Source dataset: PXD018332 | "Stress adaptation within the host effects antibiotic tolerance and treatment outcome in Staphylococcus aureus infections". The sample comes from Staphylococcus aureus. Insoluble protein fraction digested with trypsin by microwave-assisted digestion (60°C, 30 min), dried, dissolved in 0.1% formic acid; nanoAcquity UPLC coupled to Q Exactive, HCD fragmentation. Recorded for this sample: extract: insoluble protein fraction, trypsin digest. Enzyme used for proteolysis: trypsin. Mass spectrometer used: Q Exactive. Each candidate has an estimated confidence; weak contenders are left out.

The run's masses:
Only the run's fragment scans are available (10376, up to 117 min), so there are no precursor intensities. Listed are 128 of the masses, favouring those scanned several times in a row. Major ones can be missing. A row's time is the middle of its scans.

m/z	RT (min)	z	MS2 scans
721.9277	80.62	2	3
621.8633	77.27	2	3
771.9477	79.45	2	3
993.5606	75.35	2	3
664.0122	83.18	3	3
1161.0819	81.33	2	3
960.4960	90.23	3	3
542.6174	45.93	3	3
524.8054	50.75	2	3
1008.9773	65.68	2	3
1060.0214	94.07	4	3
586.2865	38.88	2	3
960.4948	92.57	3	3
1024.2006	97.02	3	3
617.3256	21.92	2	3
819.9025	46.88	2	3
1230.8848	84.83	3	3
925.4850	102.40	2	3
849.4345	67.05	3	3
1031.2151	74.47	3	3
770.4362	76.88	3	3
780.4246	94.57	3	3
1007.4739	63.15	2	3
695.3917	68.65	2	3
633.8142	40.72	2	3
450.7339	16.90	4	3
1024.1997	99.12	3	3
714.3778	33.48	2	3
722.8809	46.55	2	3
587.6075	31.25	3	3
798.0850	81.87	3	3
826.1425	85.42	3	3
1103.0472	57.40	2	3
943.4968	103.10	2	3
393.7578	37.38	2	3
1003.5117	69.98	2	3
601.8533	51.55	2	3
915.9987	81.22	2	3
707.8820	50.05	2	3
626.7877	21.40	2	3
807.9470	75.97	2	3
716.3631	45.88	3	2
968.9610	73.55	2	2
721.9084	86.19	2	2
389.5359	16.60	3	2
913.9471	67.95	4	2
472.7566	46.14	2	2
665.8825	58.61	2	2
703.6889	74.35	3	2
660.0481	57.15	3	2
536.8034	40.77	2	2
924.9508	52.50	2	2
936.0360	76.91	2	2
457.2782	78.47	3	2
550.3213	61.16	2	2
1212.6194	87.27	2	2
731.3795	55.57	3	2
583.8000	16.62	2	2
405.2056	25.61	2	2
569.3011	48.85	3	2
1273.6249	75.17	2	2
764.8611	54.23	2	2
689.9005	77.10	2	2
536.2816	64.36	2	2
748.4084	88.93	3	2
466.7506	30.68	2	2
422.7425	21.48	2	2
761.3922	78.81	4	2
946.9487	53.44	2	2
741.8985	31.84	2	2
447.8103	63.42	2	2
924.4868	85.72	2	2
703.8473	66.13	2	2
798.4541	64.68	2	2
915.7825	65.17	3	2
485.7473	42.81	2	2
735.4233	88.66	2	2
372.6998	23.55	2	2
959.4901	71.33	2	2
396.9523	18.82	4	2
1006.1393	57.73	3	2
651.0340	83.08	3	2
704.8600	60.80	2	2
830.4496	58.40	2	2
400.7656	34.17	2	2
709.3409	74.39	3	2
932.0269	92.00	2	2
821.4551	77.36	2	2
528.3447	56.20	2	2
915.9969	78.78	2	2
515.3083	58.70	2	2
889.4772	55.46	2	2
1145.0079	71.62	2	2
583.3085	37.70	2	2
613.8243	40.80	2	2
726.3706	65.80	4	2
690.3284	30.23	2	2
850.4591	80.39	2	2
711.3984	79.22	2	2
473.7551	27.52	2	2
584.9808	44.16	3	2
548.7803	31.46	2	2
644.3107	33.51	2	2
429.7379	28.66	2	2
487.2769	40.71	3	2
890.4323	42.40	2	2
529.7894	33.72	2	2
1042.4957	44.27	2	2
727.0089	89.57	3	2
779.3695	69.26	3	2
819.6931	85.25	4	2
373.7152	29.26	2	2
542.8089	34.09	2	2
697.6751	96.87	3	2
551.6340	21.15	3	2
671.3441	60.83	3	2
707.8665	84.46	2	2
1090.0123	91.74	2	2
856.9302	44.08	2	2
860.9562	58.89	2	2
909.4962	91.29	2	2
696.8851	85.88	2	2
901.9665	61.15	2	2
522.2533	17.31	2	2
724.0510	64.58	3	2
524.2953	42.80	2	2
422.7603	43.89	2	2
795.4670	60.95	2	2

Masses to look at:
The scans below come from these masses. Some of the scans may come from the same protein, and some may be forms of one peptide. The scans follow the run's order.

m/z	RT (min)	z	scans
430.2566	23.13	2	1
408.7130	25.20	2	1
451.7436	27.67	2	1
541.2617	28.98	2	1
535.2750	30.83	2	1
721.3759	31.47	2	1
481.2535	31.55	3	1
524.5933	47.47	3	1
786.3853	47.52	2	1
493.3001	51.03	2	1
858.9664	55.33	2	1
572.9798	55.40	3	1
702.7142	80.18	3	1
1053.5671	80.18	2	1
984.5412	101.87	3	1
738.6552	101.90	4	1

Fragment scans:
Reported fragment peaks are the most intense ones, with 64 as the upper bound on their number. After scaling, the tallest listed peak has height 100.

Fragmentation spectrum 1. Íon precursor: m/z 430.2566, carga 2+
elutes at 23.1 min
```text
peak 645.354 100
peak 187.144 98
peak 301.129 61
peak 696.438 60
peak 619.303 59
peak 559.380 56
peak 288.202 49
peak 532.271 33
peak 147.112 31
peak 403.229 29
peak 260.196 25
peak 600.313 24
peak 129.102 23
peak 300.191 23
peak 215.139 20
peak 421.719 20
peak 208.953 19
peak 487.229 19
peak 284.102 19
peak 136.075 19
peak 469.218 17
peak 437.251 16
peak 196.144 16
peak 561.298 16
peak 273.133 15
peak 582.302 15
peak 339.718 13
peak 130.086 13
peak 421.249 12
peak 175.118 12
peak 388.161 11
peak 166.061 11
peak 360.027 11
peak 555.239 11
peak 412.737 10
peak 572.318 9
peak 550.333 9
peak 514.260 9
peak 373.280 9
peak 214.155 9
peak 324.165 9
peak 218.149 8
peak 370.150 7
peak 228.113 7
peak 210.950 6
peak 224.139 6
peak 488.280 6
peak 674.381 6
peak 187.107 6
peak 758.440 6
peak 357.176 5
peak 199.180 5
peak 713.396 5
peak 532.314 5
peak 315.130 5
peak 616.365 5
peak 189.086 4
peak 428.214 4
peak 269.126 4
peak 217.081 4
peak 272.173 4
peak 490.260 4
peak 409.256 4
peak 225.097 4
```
Explained peaks:
mz,ion
129.102,y1-18
130.086,y1-17
136.075,Y immonium
147.112,y1
260.196,y2
273.133,a2
300.191,internal-SVI
301.129,b2
324.165,internal-HSV
339.718,y6-18^2
370.150,b3-18
373.280,y3
388.161,b3
421.249,precursor-18^2
437.251,internal-HSVI
469.218,b4-18
487.229,b4
559.380,y5
572.318,a5
582.302,b5-18
600.313,b5
696.438,y6
713.396,b6
Proposed peptide: YHSVIIK (0.99)
From: VOC family protein (D7S40_09040, A0A641A6Z0)

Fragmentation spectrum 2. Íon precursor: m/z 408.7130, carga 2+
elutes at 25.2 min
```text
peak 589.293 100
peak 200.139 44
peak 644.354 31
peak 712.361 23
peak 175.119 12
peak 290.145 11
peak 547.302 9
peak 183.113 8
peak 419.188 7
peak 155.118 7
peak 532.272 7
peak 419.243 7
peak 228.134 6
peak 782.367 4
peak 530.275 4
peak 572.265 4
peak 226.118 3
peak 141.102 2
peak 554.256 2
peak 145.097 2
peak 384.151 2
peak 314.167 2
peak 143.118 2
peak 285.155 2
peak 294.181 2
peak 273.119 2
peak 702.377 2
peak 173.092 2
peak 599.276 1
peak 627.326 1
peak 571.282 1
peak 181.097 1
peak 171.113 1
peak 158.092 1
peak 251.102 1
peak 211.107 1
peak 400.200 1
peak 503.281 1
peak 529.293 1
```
Explained peaks:
mz,ion
143.118,internal-IG-28
158.092,y1-17
171.113,internal-IG
175.119,y1
200.139,a2
211.107,b2-17
228.134,b2
273.119,y2-17
285.155,b3
290.145,y2
400.200,precursor-17^2
419.188,y3
532.272,y4
571.282,y5-18
572.265,y5-17
589.293,y5
702.377,y6
Proposed peptide: NIGLEDR (0.99)
From: Putative hemin import ATP-binding protein HrtA (hrtA, Q99RR8)

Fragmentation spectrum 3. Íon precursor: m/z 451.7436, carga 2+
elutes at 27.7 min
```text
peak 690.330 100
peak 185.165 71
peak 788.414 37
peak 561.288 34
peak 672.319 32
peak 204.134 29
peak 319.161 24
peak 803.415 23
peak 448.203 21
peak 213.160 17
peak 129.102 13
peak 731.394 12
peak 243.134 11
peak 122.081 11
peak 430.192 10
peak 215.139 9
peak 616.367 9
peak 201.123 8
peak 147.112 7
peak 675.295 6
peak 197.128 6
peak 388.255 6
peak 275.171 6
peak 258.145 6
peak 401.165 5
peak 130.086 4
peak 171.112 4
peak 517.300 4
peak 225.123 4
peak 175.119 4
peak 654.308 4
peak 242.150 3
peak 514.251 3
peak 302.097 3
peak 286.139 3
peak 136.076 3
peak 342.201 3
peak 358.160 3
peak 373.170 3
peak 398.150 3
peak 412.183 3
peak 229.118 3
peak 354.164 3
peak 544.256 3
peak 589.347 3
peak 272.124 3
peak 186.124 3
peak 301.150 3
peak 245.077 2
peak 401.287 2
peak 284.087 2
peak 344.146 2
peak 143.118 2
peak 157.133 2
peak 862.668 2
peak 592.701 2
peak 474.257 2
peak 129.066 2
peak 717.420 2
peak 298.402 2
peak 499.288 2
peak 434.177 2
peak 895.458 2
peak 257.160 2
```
Explained peaks:
mz,ion
129.102,y1-18
130.086,y1-17
147.112,y1
185.165,a2
186.124,y2-18
204.134,y2
213.160,b2
215.139,internal-IE-28
225.123,internal-IE-18
243.134,internal-IE
245.077,internal-ED
284.087,internal-EDG-18
301.150,y3-18
302.097,internal-EDG
319.161,y3
342.201,b3
358.160,internal-LED
430.192,y4-18
448.203,y4
544.256,y5-17
561.288,y5
672.319,y6-18
690.330,y6
803.415,y7
Proposed peptide: VIELEDGK (0.99)
From: Putative hemin import ATP-binding protein HrtA (hrtA, Q99RR8)

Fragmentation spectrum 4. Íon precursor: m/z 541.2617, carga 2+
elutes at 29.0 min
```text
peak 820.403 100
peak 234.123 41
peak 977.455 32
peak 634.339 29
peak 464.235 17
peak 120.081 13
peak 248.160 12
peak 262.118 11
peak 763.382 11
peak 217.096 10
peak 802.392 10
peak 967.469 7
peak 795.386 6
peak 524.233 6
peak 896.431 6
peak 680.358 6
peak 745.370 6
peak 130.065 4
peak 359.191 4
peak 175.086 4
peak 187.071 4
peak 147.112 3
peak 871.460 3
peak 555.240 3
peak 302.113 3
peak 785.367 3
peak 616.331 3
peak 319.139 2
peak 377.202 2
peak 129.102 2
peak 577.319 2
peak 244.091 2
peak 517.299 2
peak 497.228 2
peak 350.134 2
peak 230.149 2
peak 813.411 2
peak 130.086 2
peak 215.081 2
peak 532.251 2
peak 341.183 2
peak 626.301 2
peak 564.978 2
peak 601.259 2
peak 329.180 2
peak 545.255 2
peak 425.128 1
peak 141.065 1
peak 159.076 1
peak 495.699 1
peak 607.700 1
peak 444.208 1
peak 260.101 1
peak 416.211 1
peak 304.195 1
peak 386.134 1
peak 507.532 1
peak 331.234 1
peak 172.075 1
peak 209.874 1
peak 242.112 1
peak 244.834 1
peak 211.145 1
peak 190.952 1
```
Explained peaks:
mz,ion
120.081,F immonium
129.102,y1-18
130.086,y1-17
147.112,y1
159.076,internal-GE-28
187.071,internal-GE
230.149,y2-18
234.123,a2
244.091,internal-GEG
248.160,y2
262.118,b2
302.113,b3-17
319.139,b3
359.191,y3-18
377.202,y3
464.235,y4
532.251,precursor-18^2
577.319,y5
601.259,b6-17
616.331,y6-18
634.339,y6
745.370,y7-18
763.382,y7
802.392,y8-18
820.403,y8
967.469,y9
Proposed peptide: NFGEGLSETK (0.99)
From: Putative hemin import ATP-binding protein HrtA (hrtA, Q99RR8)

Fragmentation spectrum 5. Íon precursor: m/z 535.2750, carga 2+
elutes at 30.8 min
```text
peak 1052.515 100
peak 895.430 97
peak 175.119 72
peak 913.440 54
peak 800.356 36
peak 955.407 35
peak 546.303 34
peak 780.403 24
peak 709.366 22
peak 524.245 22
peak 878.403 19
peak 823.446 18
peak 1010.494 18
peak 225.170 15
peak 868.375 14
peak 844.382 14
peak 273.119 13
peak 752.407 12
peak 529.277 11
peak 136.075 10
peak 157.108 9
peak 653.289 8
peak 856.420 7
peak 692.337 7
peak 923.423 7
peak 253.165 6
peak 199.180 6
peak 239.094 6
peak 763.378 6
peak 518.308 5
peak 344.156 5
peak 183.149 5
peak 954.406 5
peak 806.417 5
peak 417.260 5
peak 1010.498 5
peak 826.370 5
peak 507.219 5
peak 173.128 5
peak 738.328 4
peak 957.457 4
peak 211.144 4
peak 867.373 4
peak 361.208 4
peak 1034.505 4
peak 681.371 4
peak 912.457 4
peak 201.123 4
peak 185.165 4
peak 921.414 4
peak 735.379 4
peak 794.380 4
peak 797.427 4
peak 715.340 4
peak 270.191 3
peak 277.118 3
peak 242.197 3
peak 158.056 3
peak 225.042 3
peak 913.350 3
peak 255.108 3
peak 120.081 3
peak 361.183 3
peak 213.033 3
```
Explained peaks:
mz,ion
120.081,F immonium
136.075,Y immonium
157.108,y1-18
175.119,y1
242.197,a2
253.165,b2-17
270.191,b2
273.119,y2-17
277.118,internal-FE
344.156,y3-17
361.183,y3
417.260,b3
507.219,y4-17
518.308,a4
524.245,y4
529.277,b4-17
546.303,b4
653.289,y5
681.371,a5
692.337,b5-17
709.366,b5
752.407,a6
763.378,b6-17
780.403,b6
800.356,y6
878.403,b7-17
895.430,b7
913.440,y7
Proposed peptide: RLFEYADR (0.99)
From: Putative hemin import ATP-binding protein HrtA (hrtA, Q99RR8)
Likely co-fragmented peptide: ISEFDDVDK (2+), giving b2 201.123, y3 361.208, y6 738.328, y7 867.373, y8 954.406

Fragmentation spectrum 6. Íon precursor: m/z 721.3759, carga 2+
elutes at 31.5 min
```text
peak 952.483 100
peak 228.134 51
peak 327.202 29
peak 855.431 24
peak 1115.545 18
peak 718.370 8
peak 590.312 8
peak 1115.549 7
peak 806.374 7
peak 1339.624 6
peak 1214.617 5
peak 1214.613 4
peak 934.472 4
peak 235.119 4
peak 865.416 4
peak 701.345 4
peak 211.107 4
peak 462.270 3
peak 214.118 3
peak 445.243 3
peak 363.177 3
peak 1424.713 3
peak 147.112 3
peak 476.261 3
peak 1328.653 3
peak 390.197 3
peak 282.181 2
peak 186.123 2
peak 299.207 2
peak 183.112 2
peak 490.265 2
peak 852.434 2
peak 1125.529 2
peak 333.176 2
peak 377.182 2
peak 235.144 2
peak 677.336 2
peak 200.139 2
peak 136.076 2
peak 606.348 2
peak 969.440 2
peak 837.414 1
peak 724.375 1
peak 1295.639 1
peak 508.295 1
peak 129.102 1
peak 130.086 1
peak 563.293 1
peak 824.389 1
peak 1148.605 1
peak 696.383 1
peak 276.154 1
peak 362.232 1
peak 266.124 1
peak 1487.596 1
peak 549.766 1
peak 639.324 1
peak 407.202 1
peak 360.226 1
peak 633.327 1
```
Explained peaks:
mz,ion
129.102,y1-18
130.086,y1-17
136.076,Y immonium
147.112,y1
186.123,internal-NV-28
200.139,a2
211.107,b2-17
214.118,internal-NV
228.134,b2
235.119,internal-PH
266.124,internal-HQ
276.154,y2
299.207,a3
327.202,b3
333.176,y3
363.177,internal-PHQ
377.182,internal-NVY
390.197,y4
462.270,a4
476.261,internal-PHQL
490.265,b4
549.766,y10-17^2
563.293,internal-PHQLS
590.312,y6
696.383,a6
701.345,y7-17
718.370,y7
724.375,b6
837.414,y8-18
852.434,b7
855.431,y8
934.472,y9-18
952.483,y9
1115.549,y10
1214.617,y11
1295.639,b12
1328.653,y12
Proposed peptide: LNVYPHQLSGGEK (0.99)
From: Putative hemin import ATP-binding protein HrtA (hrtA, Q99RR8)

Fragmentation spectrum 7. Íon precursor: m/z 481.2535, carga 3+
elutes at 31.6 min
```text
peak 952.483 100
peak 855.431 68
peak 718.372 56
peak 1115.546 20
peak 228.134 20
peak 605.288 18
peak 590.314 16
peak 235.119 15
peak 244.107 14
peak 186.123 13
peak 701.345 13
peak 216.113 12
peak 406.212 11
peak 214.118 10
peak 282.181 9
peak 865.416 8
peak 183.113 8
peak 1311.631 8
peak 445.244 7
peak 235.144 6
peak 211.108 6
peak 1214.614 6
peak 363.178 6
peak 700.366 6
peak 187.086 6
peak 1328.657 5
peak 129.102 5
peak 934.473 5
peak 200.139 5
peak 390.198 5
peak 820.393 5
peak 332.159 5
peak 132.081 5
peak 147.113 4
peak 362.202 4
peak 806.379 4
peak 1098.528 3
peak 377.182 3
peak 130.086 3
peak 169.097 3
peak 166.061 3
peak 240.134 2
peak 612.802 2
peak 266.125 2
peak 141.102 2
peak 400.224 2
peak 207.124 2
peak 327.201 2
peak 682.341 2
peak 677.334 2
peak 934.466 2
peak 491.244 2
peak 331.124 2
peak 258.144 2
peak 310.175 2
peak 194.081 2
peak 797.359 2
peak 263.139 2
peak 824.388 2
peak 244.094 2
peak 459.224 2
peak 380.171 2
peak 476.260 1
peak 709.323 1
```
Same neutral mass as scan 6, at another charge and at about the same time. The peaks in common include scan 6's y4, y6, y7, y8, y9, y10, y11 and y12.
Explained peaks:
mz,ion
129.102,y1-18
130.086,y1-17
147.113,y1
186.123,internal-NV-28
187.086,y4-17^2
200.139,a2
207.124,internal-PH-28
211.108,b2-17
214.118,internal-NV
228.134,b2
235.119,internal-PH
235.144,internal-VY-28
244.094,internal-GGE
258.144,y2-18
263.139,internal-VY
266.125,internal-HQ
310.175,b3-17
327.201,b3
331.124,internal-SGGE
363.178,internal-PHQ
377.182,internal-NVY
390.198,y4
476.260,internal-PHQL
590.314,y6
700.366,y7-18
701.345,y7-17
718.372,y7
855.431,y8
934.473,y9-18
952.483,y9
1098.528,y10-17
1115.546,y10
1214.614,y11
1311.631,y12-17
1328.657,y12
Proposed peptide: LNVYPHQLSGGEK (0.99)
From: Putative hemin import ATP-binding protein HrtA (hrtA, Q99RR8)

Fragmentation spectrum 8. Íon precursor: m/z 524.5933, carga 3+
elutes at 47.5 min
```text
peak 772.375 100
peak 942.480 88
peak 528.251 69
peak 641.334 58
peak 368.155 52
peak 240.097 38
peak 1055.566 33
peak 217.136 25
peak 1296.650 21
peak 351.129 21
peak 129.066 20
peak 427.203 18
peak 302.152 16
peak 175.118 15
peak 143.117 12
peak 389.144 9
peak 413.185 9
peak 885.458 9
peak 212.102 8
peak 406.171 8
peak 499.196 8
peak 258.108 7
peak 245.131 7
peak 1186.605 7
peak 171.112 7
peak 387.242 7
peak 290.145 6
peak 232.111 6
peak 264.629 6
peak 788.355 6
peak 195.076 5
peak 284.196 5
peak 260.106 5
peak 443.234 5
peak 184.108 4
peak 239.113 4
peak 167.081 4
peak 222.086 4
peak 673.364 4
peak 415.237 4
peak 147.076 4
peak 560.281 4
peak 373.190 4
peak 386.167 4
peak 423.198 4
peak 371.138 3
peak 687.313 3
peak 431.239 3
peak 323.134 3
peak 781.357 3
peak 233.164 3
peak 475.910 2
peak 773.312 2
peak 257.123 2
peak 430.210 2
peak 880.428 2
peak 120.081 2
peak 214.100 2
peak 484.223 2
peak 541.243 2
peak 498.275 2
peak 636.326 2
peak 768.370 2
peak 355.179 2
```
Explained peaks:
mz,ion
143.117,internal-IG-28
171.112,internal-IG
175.118,y1
217.136,internal-MI-28
232.111,internal-QM-28
239.113,internal-TH
240.097,b2-18
245.131,internal-MI
257.123,internal-QQ
258.108,b2
260.106,internal-QM
264.629,y4^2
284.196,internal-IGI
290.145,y2
302.152,internal-MIG
368.155,b3-18
373.190,internal-QMI
386.167,b3
415.237,internal-MIGI
427.203,y3
430.210,internal-QMIG
443.234,y7^2
499.196,b4-18
528.251,y4
641.334,y5
687.313,b6
772.375,y6
885.458,y7
942.480,y8
1055.566,y9
1186.605,y10
1296.650,y11-18
Proposed peptide: EQQMIGIMITHDR (0.99)
From: Putative hemin import ATP-binding protein HrtA (hrtA, Q99RR8)

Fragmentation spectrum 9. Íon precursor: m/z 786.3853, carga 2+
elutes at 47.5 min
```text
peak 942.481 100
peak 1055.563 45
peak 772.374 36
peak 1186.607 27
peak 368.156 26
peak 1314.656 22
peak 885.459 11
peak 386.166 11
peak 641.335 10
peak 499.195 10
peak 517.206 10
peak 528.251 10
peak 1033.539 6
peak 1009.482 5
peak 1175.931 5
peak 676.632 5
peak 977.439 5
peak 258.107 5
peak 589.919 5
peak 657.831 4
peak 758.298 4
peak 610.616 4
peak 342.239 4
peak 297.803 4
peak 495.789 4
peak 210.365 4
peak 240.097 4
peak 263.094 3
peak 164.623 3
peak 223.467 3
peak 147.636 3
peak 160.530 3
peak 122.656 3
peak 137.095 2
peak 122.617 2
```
The same neutral mass as scan 8, in a different charge state and at about the same time. Shared peaks include that scan's b3, y4, y5, y6, y7, y8, y9 and y10.
Explained peaks:
mz,ion
240.097,b2-18
258.107,b2
368.156,b3-18
386.166,b3
499.195,b4-18
517.206,b4
528.251,y4
641.335,y5
657.831,y11^2
772.374,y6
885.459,y7
942.481,y8
1055.563,y9
1186.607,y10
1314.656,y11
Proposed peptide: EQQMIGIMITHDR (0.99)
From: Putative hemin import ATP-binding protein HrtA (hrtA, Q99RR8)

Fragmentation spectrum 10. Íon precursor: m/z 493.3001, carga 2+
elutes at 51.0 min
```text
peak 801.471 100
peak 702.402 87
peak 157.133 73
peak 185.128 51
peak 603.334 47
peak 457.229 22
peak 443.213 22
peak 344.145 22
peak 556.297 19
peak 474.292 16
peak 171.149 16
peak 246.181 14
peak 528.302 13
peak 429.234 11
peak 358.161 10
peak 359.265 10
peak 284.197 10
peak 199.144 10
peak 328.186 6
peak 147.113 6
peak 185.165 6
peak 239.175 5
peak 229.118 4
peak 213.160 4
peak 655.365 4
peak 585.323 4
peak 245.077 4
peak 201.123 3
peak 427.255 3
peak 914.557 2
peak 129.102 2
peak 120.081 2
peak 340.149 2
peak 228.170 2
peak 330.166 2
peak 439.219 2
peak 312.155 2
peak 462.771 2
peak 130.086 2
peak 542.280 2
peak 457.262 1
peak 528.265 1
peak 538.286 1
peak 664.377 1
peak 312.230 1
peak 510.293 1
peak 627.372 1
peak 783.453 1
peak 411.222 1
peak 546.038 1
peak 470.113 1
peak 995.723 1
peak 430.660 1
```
Explained peaks:
mz,ion
129.102,y1-18
130.086,y1-17
147.113,y1
157.133,a2
171.149,internal-VV-28
185.128,b2
185.165,internal-LV-28
199.144,internal-VV
201.123,internal-VE-28
213.160,internal-LV
228.170,y2-18
229.118,internal-VE
245.077,internal-ED
246.181,y2
284.197,b3
312.230,internal-LVV
328.186,internal-VVE
340.149,internal-EDI-18
344.145,internal-VED
358.161,internal-EDI
359.265,y3
443.213,internal-VVED
457.229,internal-VEDI
457.262,y4-17
474.292,y4
585.323,y5-18
603.334,y5
702.402,y6
783.453,y7-18
801.471,y7
914.557,y8
Proposed peptide: ALVVEDIVK (0.99)
From: a variant or close relative of Putative hemin import ATP-binding protein HrtA (hrtA, Q99RR8)

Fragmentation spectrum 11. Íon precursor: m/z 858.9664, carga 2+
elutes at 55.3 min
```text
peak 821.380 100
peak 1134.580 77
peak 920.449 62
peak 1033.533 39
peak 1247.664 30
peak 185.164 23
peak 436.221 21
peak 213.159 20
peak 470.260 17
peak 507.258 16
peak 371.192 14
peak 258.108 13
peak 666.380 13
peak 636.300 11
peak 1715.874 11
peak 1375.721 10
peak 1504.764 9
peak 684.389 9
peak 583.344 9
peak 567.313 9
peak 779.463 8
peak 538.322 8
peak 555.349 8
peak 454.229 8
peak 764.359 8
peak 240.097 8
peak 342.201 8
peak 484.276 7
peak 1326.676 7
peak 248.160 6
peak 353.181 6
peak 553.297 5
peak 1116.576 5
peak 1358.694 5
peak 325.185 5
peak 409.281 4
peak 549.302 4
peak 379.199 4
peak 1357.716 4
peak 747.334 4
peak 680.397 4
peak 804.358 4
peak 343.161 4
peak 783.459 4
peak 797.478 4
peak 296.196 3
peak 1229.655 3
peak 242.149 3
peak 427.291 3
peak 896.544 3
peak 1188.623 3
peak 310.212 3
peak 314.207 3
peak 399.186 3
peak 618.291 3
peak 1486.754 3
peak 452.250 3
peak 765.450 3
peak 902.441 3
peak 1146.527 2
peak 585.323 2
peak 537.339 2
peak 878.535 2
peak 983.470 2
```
Explained peaks:
mz,ion
185.164,a2
213.159,b2
240.097,internal-EQ-18
242.149,internal-QL
248.160,y2
258.108,internal-EQ
314.207,a3
342.201,b3
353.181,internal-IEQ-18
371.192,internal-IEQ
379.199,y3
427.291,internal-LTLV
436.221,y4
452.250,b4-18
470.260,b4
484.276,internal-IEQL
507.258,y5
555.349,a5
583.344,b5
618.291,y6-18
636.300,y6
666.380,b6-18
684.389,b6
747.334,y7-17
764.359,y7
779.463,b7-18
797.478,b7
804.358,y8-17
821.380,y8
878.535,b8-18
896.544,b8
902.441,y9-18
920.449,y9
1033.533,y10
1116.576,y11-18
1134.580,y11
1229.655,y12-18
1247.664,y12
1357.716,y13-18
1358.694,y13-17
1375.721,y13
1486.754,y14-18
1504.764,y14
Proposed peptide: VIEQLTLVGQEAGMTK (0.99)
From: Putative hemin import ATP-binding protein HrtA (hrtA, Q99RR8)

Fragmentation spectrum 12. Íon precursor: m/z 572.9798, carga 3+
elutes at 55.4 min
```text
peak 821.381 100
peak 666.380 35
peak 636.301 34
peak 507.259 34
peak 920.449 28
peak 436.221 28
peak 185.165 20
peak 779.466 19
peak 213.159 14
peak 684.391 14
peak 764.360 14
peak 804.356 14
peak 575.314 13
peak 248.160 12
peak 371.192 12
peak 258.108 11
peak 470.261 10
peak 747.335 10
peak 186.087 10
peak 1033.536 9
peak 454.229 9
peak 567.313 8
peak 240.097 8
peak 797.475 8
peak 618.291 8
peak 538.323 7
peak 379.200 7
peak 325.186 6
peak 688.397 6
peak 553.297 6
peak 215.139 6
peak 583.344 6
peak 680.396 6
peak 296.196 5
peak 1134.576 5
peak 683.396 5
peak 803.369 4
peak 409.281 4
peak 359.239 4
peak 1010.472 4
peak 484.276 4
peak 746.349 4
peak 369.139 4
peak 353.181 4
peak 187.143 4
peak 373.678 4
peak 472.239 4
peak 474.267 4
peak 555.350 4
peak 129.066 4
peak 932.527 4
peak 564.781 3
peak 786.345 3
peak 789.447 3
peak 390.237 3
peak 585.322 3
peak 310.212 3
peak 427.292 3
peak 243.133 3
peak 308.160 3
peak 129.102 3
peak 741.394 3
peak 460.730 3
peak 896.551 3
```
Same neutral mass as scan 11, in a different charge state and at about the same time. The peaks in common include scan 11's y4, y5, y6, y7, y8, y9, y10 and y11.
Explained peaks:
mz,ion
129.066,internal-AG
129.102,y1-18
185.165,a2
186.087,internal-GQ
187.143,internal-LT-28
213.159,b2
215.139,internal-LT
240.097,internal-EQ-18
243.133,internal-IE
248.160,y2
258.108,internal-EQ
353.181,internal-IEQ-18
371.192,internal-IEQ
373.678,y7-18^2
379.200,y3
427.292,internal-LTLV
436.221,y4
460.730,y9^2
470.261,b4
472.239,internal-EQLT
484.276,internal-IEQL
507.259,y5
555.350,a5
583.344,b5
618.291,y6-18
636.301,y6
666.380,b6-18
684.391,b6
746.349,y7-18
747.335,y7-17
764.360,y7
779.466,b7-18
797.475,b7
803.369,y8-18
804.356,y8-17
821.381,y8
896.551,b8
920.449,y9
1033.536,y10
1134.576,y11
Proposed peptide: VIEQLTLVGQEAGMTK (0.99)
From: Putative hemin import ATP-binding protein HrtA (hrtA, Q99RR8)
Likely co-fragmented peptide: FEIHGDNLTITDAIR (3+), giving y3 359.239, y4 474.267, y5 575.314, y6 688.397, y7 789.447

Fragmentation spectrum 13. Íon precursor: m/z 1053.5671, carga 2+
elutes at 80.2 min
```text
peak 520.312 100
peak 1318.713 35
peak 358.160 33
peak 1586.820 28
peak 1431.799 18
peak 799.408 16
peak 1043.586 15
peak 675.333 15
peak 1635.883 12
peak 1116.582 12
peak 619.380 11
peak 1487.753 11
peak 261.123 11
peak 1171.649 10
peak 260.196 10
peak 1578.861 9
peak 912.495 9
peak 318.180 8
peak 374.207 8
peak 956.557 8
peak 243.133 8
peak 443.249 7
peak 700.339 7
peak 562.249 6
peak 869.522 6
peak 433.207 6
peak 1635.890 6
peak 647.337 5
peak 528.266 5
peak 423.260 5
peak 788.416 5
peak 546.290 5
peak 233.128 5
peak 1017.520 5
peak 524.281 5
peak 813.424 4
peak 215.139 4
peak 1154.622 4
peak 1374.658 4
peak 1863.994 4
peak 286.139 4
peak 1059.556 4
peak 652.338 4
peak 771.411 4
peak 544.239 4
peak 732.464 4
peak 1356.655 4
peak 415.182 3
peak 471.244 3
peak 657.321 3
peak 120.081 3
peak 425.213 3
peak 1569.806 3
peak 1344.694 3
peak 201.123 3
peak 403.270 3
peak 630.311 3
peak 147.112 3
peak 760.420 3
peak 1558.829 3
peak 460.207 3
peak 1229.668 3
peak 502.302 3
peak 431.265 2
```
Explained peaks:
mz,ion
120.081,F immonium
147.112,y1
215.139,a2
233.128,internal-PY-28
243.133,b2
260.196,y2
261.123,internal-PY
286.139,internal-DIG
318.180,internal-IGF
358.160,b3
374.207,internal-PYL
415.182,internal-EDIG
423.260,y3
425.213,internal-SSHL
431.265,internal-IGFI
433.207,internal-DIGF
443.249,a4
471.244,b4
502.302,y4-18
520.312,y4
528.266,b5
619.380,y5
647.337,a6
657.321,b6-18
675.333,b6
732.464,y6
760.420,a7
788.416,b7
869.522,y7
956.557,y8
1043.586,y9
1154.622,y10-17
1171.649,y10
1318.713,y11
1356.655,b12-18
1374.658,b12
1431.799,y12
1487.753,b13
1558.829,a14
1578.861,y13
1586.820,b14
1635.890,y14
1863.994,y16
Proposed peptide: LEDIGFIFQSSHLVPYLK (0.99)
From: Putative hemin import ATP-binding protein HrtA (hrtA, Q99RR8)

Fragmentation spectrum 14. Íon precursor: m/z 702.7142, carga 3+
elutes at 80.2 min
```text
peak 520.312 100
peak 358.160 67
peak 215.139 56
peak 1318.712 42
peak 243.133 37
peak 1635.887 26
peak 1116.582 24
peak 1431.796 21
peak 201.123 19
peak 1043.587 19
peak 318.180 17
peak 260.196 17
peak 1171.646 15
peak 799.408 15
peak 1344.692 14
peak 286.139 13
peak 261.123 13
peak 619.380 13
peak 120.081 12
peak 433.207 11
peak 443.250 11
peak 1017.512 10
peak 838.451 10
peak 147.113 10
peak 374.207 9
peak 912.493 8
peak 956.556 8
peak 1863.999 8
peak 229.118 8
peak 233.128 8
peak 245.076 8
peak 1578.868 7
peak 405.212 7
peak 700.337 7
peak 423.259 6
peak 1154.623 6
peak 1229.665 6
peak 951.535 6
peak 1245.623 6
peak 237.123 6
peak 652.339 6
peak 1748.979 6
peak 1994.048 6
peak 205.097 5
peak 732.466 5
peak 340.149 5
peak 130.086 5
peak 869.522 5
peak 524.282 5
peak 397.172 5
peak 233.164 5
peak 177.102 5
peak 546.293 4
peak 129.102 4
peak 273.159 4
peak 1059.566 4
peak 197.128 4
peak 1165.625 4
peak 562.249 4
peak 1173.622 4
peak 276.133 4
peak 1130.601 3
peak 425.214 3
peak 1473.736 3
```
The same neutral mass as scan 13, at another charge and at about the same time. Shared peaks include that scan's y8, y9, y10, y11, y12, y13, y14 and y16.
Explained peaks:
mz,ion
120.081,F immonium
129.102,y1-18
130.086,y1-17
147.113,y1
177.102,internal-GF-28
197.128,internal-VP
201.123,internal-DI-28
205.097,internal-GF
215.139,a2
229.118,internal-DI
233.128,internal-PY-28
243.133,b2
245.076,internal-ED
260.196,y2
261.123,internal-PY
276.133,internal-FQ
286.139,internal-DIG
318.180,internal-IGF
340.149,b3-18
358.160,b3
374.207,internal-PYL
423.259,y3
425.214,internal-SSHL
433.207,internal-DIGF
520.312,y4
619.380,y5
732.466,y6
869.522,y7
956.556,y8
1043.587,y9
1154.623,y10-17
1171.646,y10
1318.712,y11
1431.796,y12
1578.868,y13
1635.887,y14
1748.979,y15
1863.999,y16
Proposed peptide: LEDIGFIFQSSHLVPYLK (0.99)
From: Putative hemin import ATP-binding protein HrtA (hrtA, Q99RR8)

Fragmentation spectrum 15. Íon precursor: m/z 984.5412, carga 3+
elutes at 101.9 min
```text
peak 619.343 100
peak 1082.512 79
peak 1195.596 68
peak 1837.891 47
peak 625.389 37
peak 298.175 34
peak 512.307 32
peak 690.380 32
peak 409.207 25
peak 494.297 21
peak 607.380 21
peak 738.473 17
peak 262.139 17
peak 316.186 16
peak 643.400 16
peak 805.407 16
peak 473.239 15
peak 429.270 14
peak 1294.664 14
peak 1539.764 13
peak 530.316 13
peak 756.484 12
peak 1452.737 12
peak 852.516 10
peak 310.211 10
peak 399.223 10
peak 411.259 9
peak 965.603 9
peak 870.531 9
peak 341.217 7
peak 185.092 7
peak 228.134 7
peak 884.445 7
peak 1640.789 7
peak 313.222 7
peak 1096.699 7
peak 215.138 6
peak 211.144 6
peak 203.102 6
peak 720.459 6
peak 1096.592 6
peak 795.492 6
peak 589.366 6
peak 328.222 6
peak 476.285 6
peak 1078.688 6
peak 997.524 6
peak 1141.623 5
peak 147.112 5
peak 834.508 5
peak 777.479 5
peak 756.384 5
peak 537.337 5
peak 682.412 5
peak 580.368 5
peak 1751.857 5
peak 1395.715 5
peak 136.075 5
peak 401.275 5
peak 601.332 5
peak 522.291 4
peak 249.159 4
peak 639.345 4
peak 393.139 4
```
Explained peaks:
mz,ion
136.075,Y immonium
147.112,y1
185.092,b2-18
203.102,b2
211.144,internal-PL
215.138,internal-TL
228.134,internal-LGG
262.139,y2
298.175,b3-18
310.211,internal-TLL-18
316.186,b3
328.222,internal-TLL
341.217,internal-ILGG
393.139,internal-YND
401.275,a4
409.207,y3
411.259,b4-18
429.270,b4
473.239,internal-PLFD
512.307,b5-18
522.291,y4
530.316,b5
601.332,y5-18
619.343,y5
625.389,b6-18
643.400,b6
690.380,y6
738.473,b7-18
756.484,b7
795.492,b8-18
805.407,y7
852.516,b9-18
870.531,b9
965.603,b10-18
1078.688,b11-18
1082.512,y9
1096.699,b11
1195.596,y10
1294.664,y11
1395.715,y12
1452.737,y13
1539.764,y14
1751.857,y16-17
1837.891,y17-18
Proposed peptide: TTLLTILGGLLSQTSGTVLYNDAPLFDK (0.99)
From: Putative hemin import ATP-binding protein HrtA (hrtA, Q99RR8)

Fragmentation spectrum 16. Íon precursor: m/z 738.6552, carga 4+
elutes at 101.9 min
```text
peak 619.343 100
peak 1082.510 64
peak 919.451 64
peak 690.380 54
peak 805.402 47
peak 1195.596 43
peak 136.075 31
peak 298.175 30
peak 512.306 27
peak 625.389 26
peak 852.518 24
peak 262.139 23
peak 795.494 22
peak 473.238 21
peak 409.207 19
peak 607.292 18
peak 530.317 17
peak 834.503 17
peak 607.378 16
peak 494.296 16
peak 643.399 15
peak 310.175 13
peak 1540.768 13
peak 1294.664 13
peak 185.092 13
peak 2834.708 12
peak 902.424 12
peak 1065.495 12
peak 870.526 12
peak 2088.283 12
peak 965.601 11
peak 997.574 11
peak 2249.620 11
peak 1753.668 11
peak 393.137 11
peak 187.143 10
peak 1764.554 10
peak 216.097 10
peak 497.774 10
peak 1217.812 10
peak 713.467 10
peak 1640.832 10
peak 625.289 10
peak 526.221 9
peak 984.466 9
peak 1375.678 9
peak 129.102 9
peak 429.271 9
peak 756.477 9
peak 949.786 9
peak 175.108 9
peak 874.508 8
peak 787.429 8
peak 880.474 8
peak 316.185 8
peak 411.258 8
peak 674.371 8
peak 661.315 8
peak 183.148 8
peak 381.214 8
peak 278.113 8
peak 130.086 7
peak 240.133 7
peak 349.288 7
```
Same neutral mass as scan 15, in a different charge state and at about the same time. Recurring here: scan 15's y2, y3, y5, y6, y7, y9, y10 and y11.
Explained peaks:
mz,ion
129.102,y1-18
130.086,y1-17
136.075,Y immonium
175.108,a2
185.092,b2-18
216.097,internal-SQ
262.139,y2
278.113,internal-YN
298.175,b3-18
310.175,y5^2
316.185,b3
393.137,internal-YND
409.207,y3
411.258,b4-18
429.271,b4
473.238,internal-PLFD
512.306,b5-18
530.317,b5
619.343,y5
625.389,b6-18
643.399,b6
690.380,y6
756.477,b7
795.494,b8-18
805.402,y7
852.518,b9-18
870.526,b9
902.424,y8-17
919.451,y8
965.601,b10-18
1065.495,y9-17
1082.510,y9
1195.596,y10
1294.664,y11
Proposed peptide: TTLLTILGGLLSQTSGTVLYNDAPLFDK (0.99)
From: Putative hemin import ATP-binding protein HrtA (hrtA, Q99RR8)

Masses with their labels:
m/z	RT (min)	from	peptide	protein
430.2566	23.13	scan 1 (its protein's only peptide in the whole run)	YHSVIIK	VOC family protein (A0A641A6Z0) (rests on one peptide)
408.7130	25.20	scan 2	NIGLEDR	hrtA
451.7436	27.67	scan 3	VIELEDGK	hrtA
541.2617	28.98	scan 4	NFGEGLSETK	hrtA
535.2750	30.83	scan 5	RLFEYADR	hrtA
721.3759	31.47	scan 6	LNVYPHQLSGGEK	hrtA
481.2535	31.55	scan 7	LNVYPHQLSGGEK	hrtA
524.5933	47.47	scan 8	EQQMIGIMITHDR	hrtA
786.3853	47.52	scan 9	EQQMIGIMITHDR	hrtA
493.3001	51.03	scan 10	ALVVEDIVK	a variant or close relative of hrtA
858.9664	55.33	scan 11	VIEQLTLVGQEAGMTK	hrtA
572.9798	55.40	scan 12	VIEQLTLVGQEAGMTK	hrtA
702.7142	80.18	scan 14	LEDIGFIFQSSHLVPYLK	hrtA
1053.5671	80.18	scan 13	LEDIGFIFQSSHLVPYLK	hrtA
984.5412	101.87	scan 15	TTLLTILGGLLSQTSGTVLYNDAPLFDK	hrtA
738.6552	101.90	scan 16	TTLLTILGGLLSQTSGTVLYNDAPLFDK	hrtA

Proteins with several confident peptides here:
- Scans 2, 3, 4, 5, 6, 7, 8, 9, 10, 11, 12, 13, 14, 15 and 16: 10 peptides of Putative hemin import ATP-binding protein HrtA (hrtA, Q99RR8) or of its close relatives.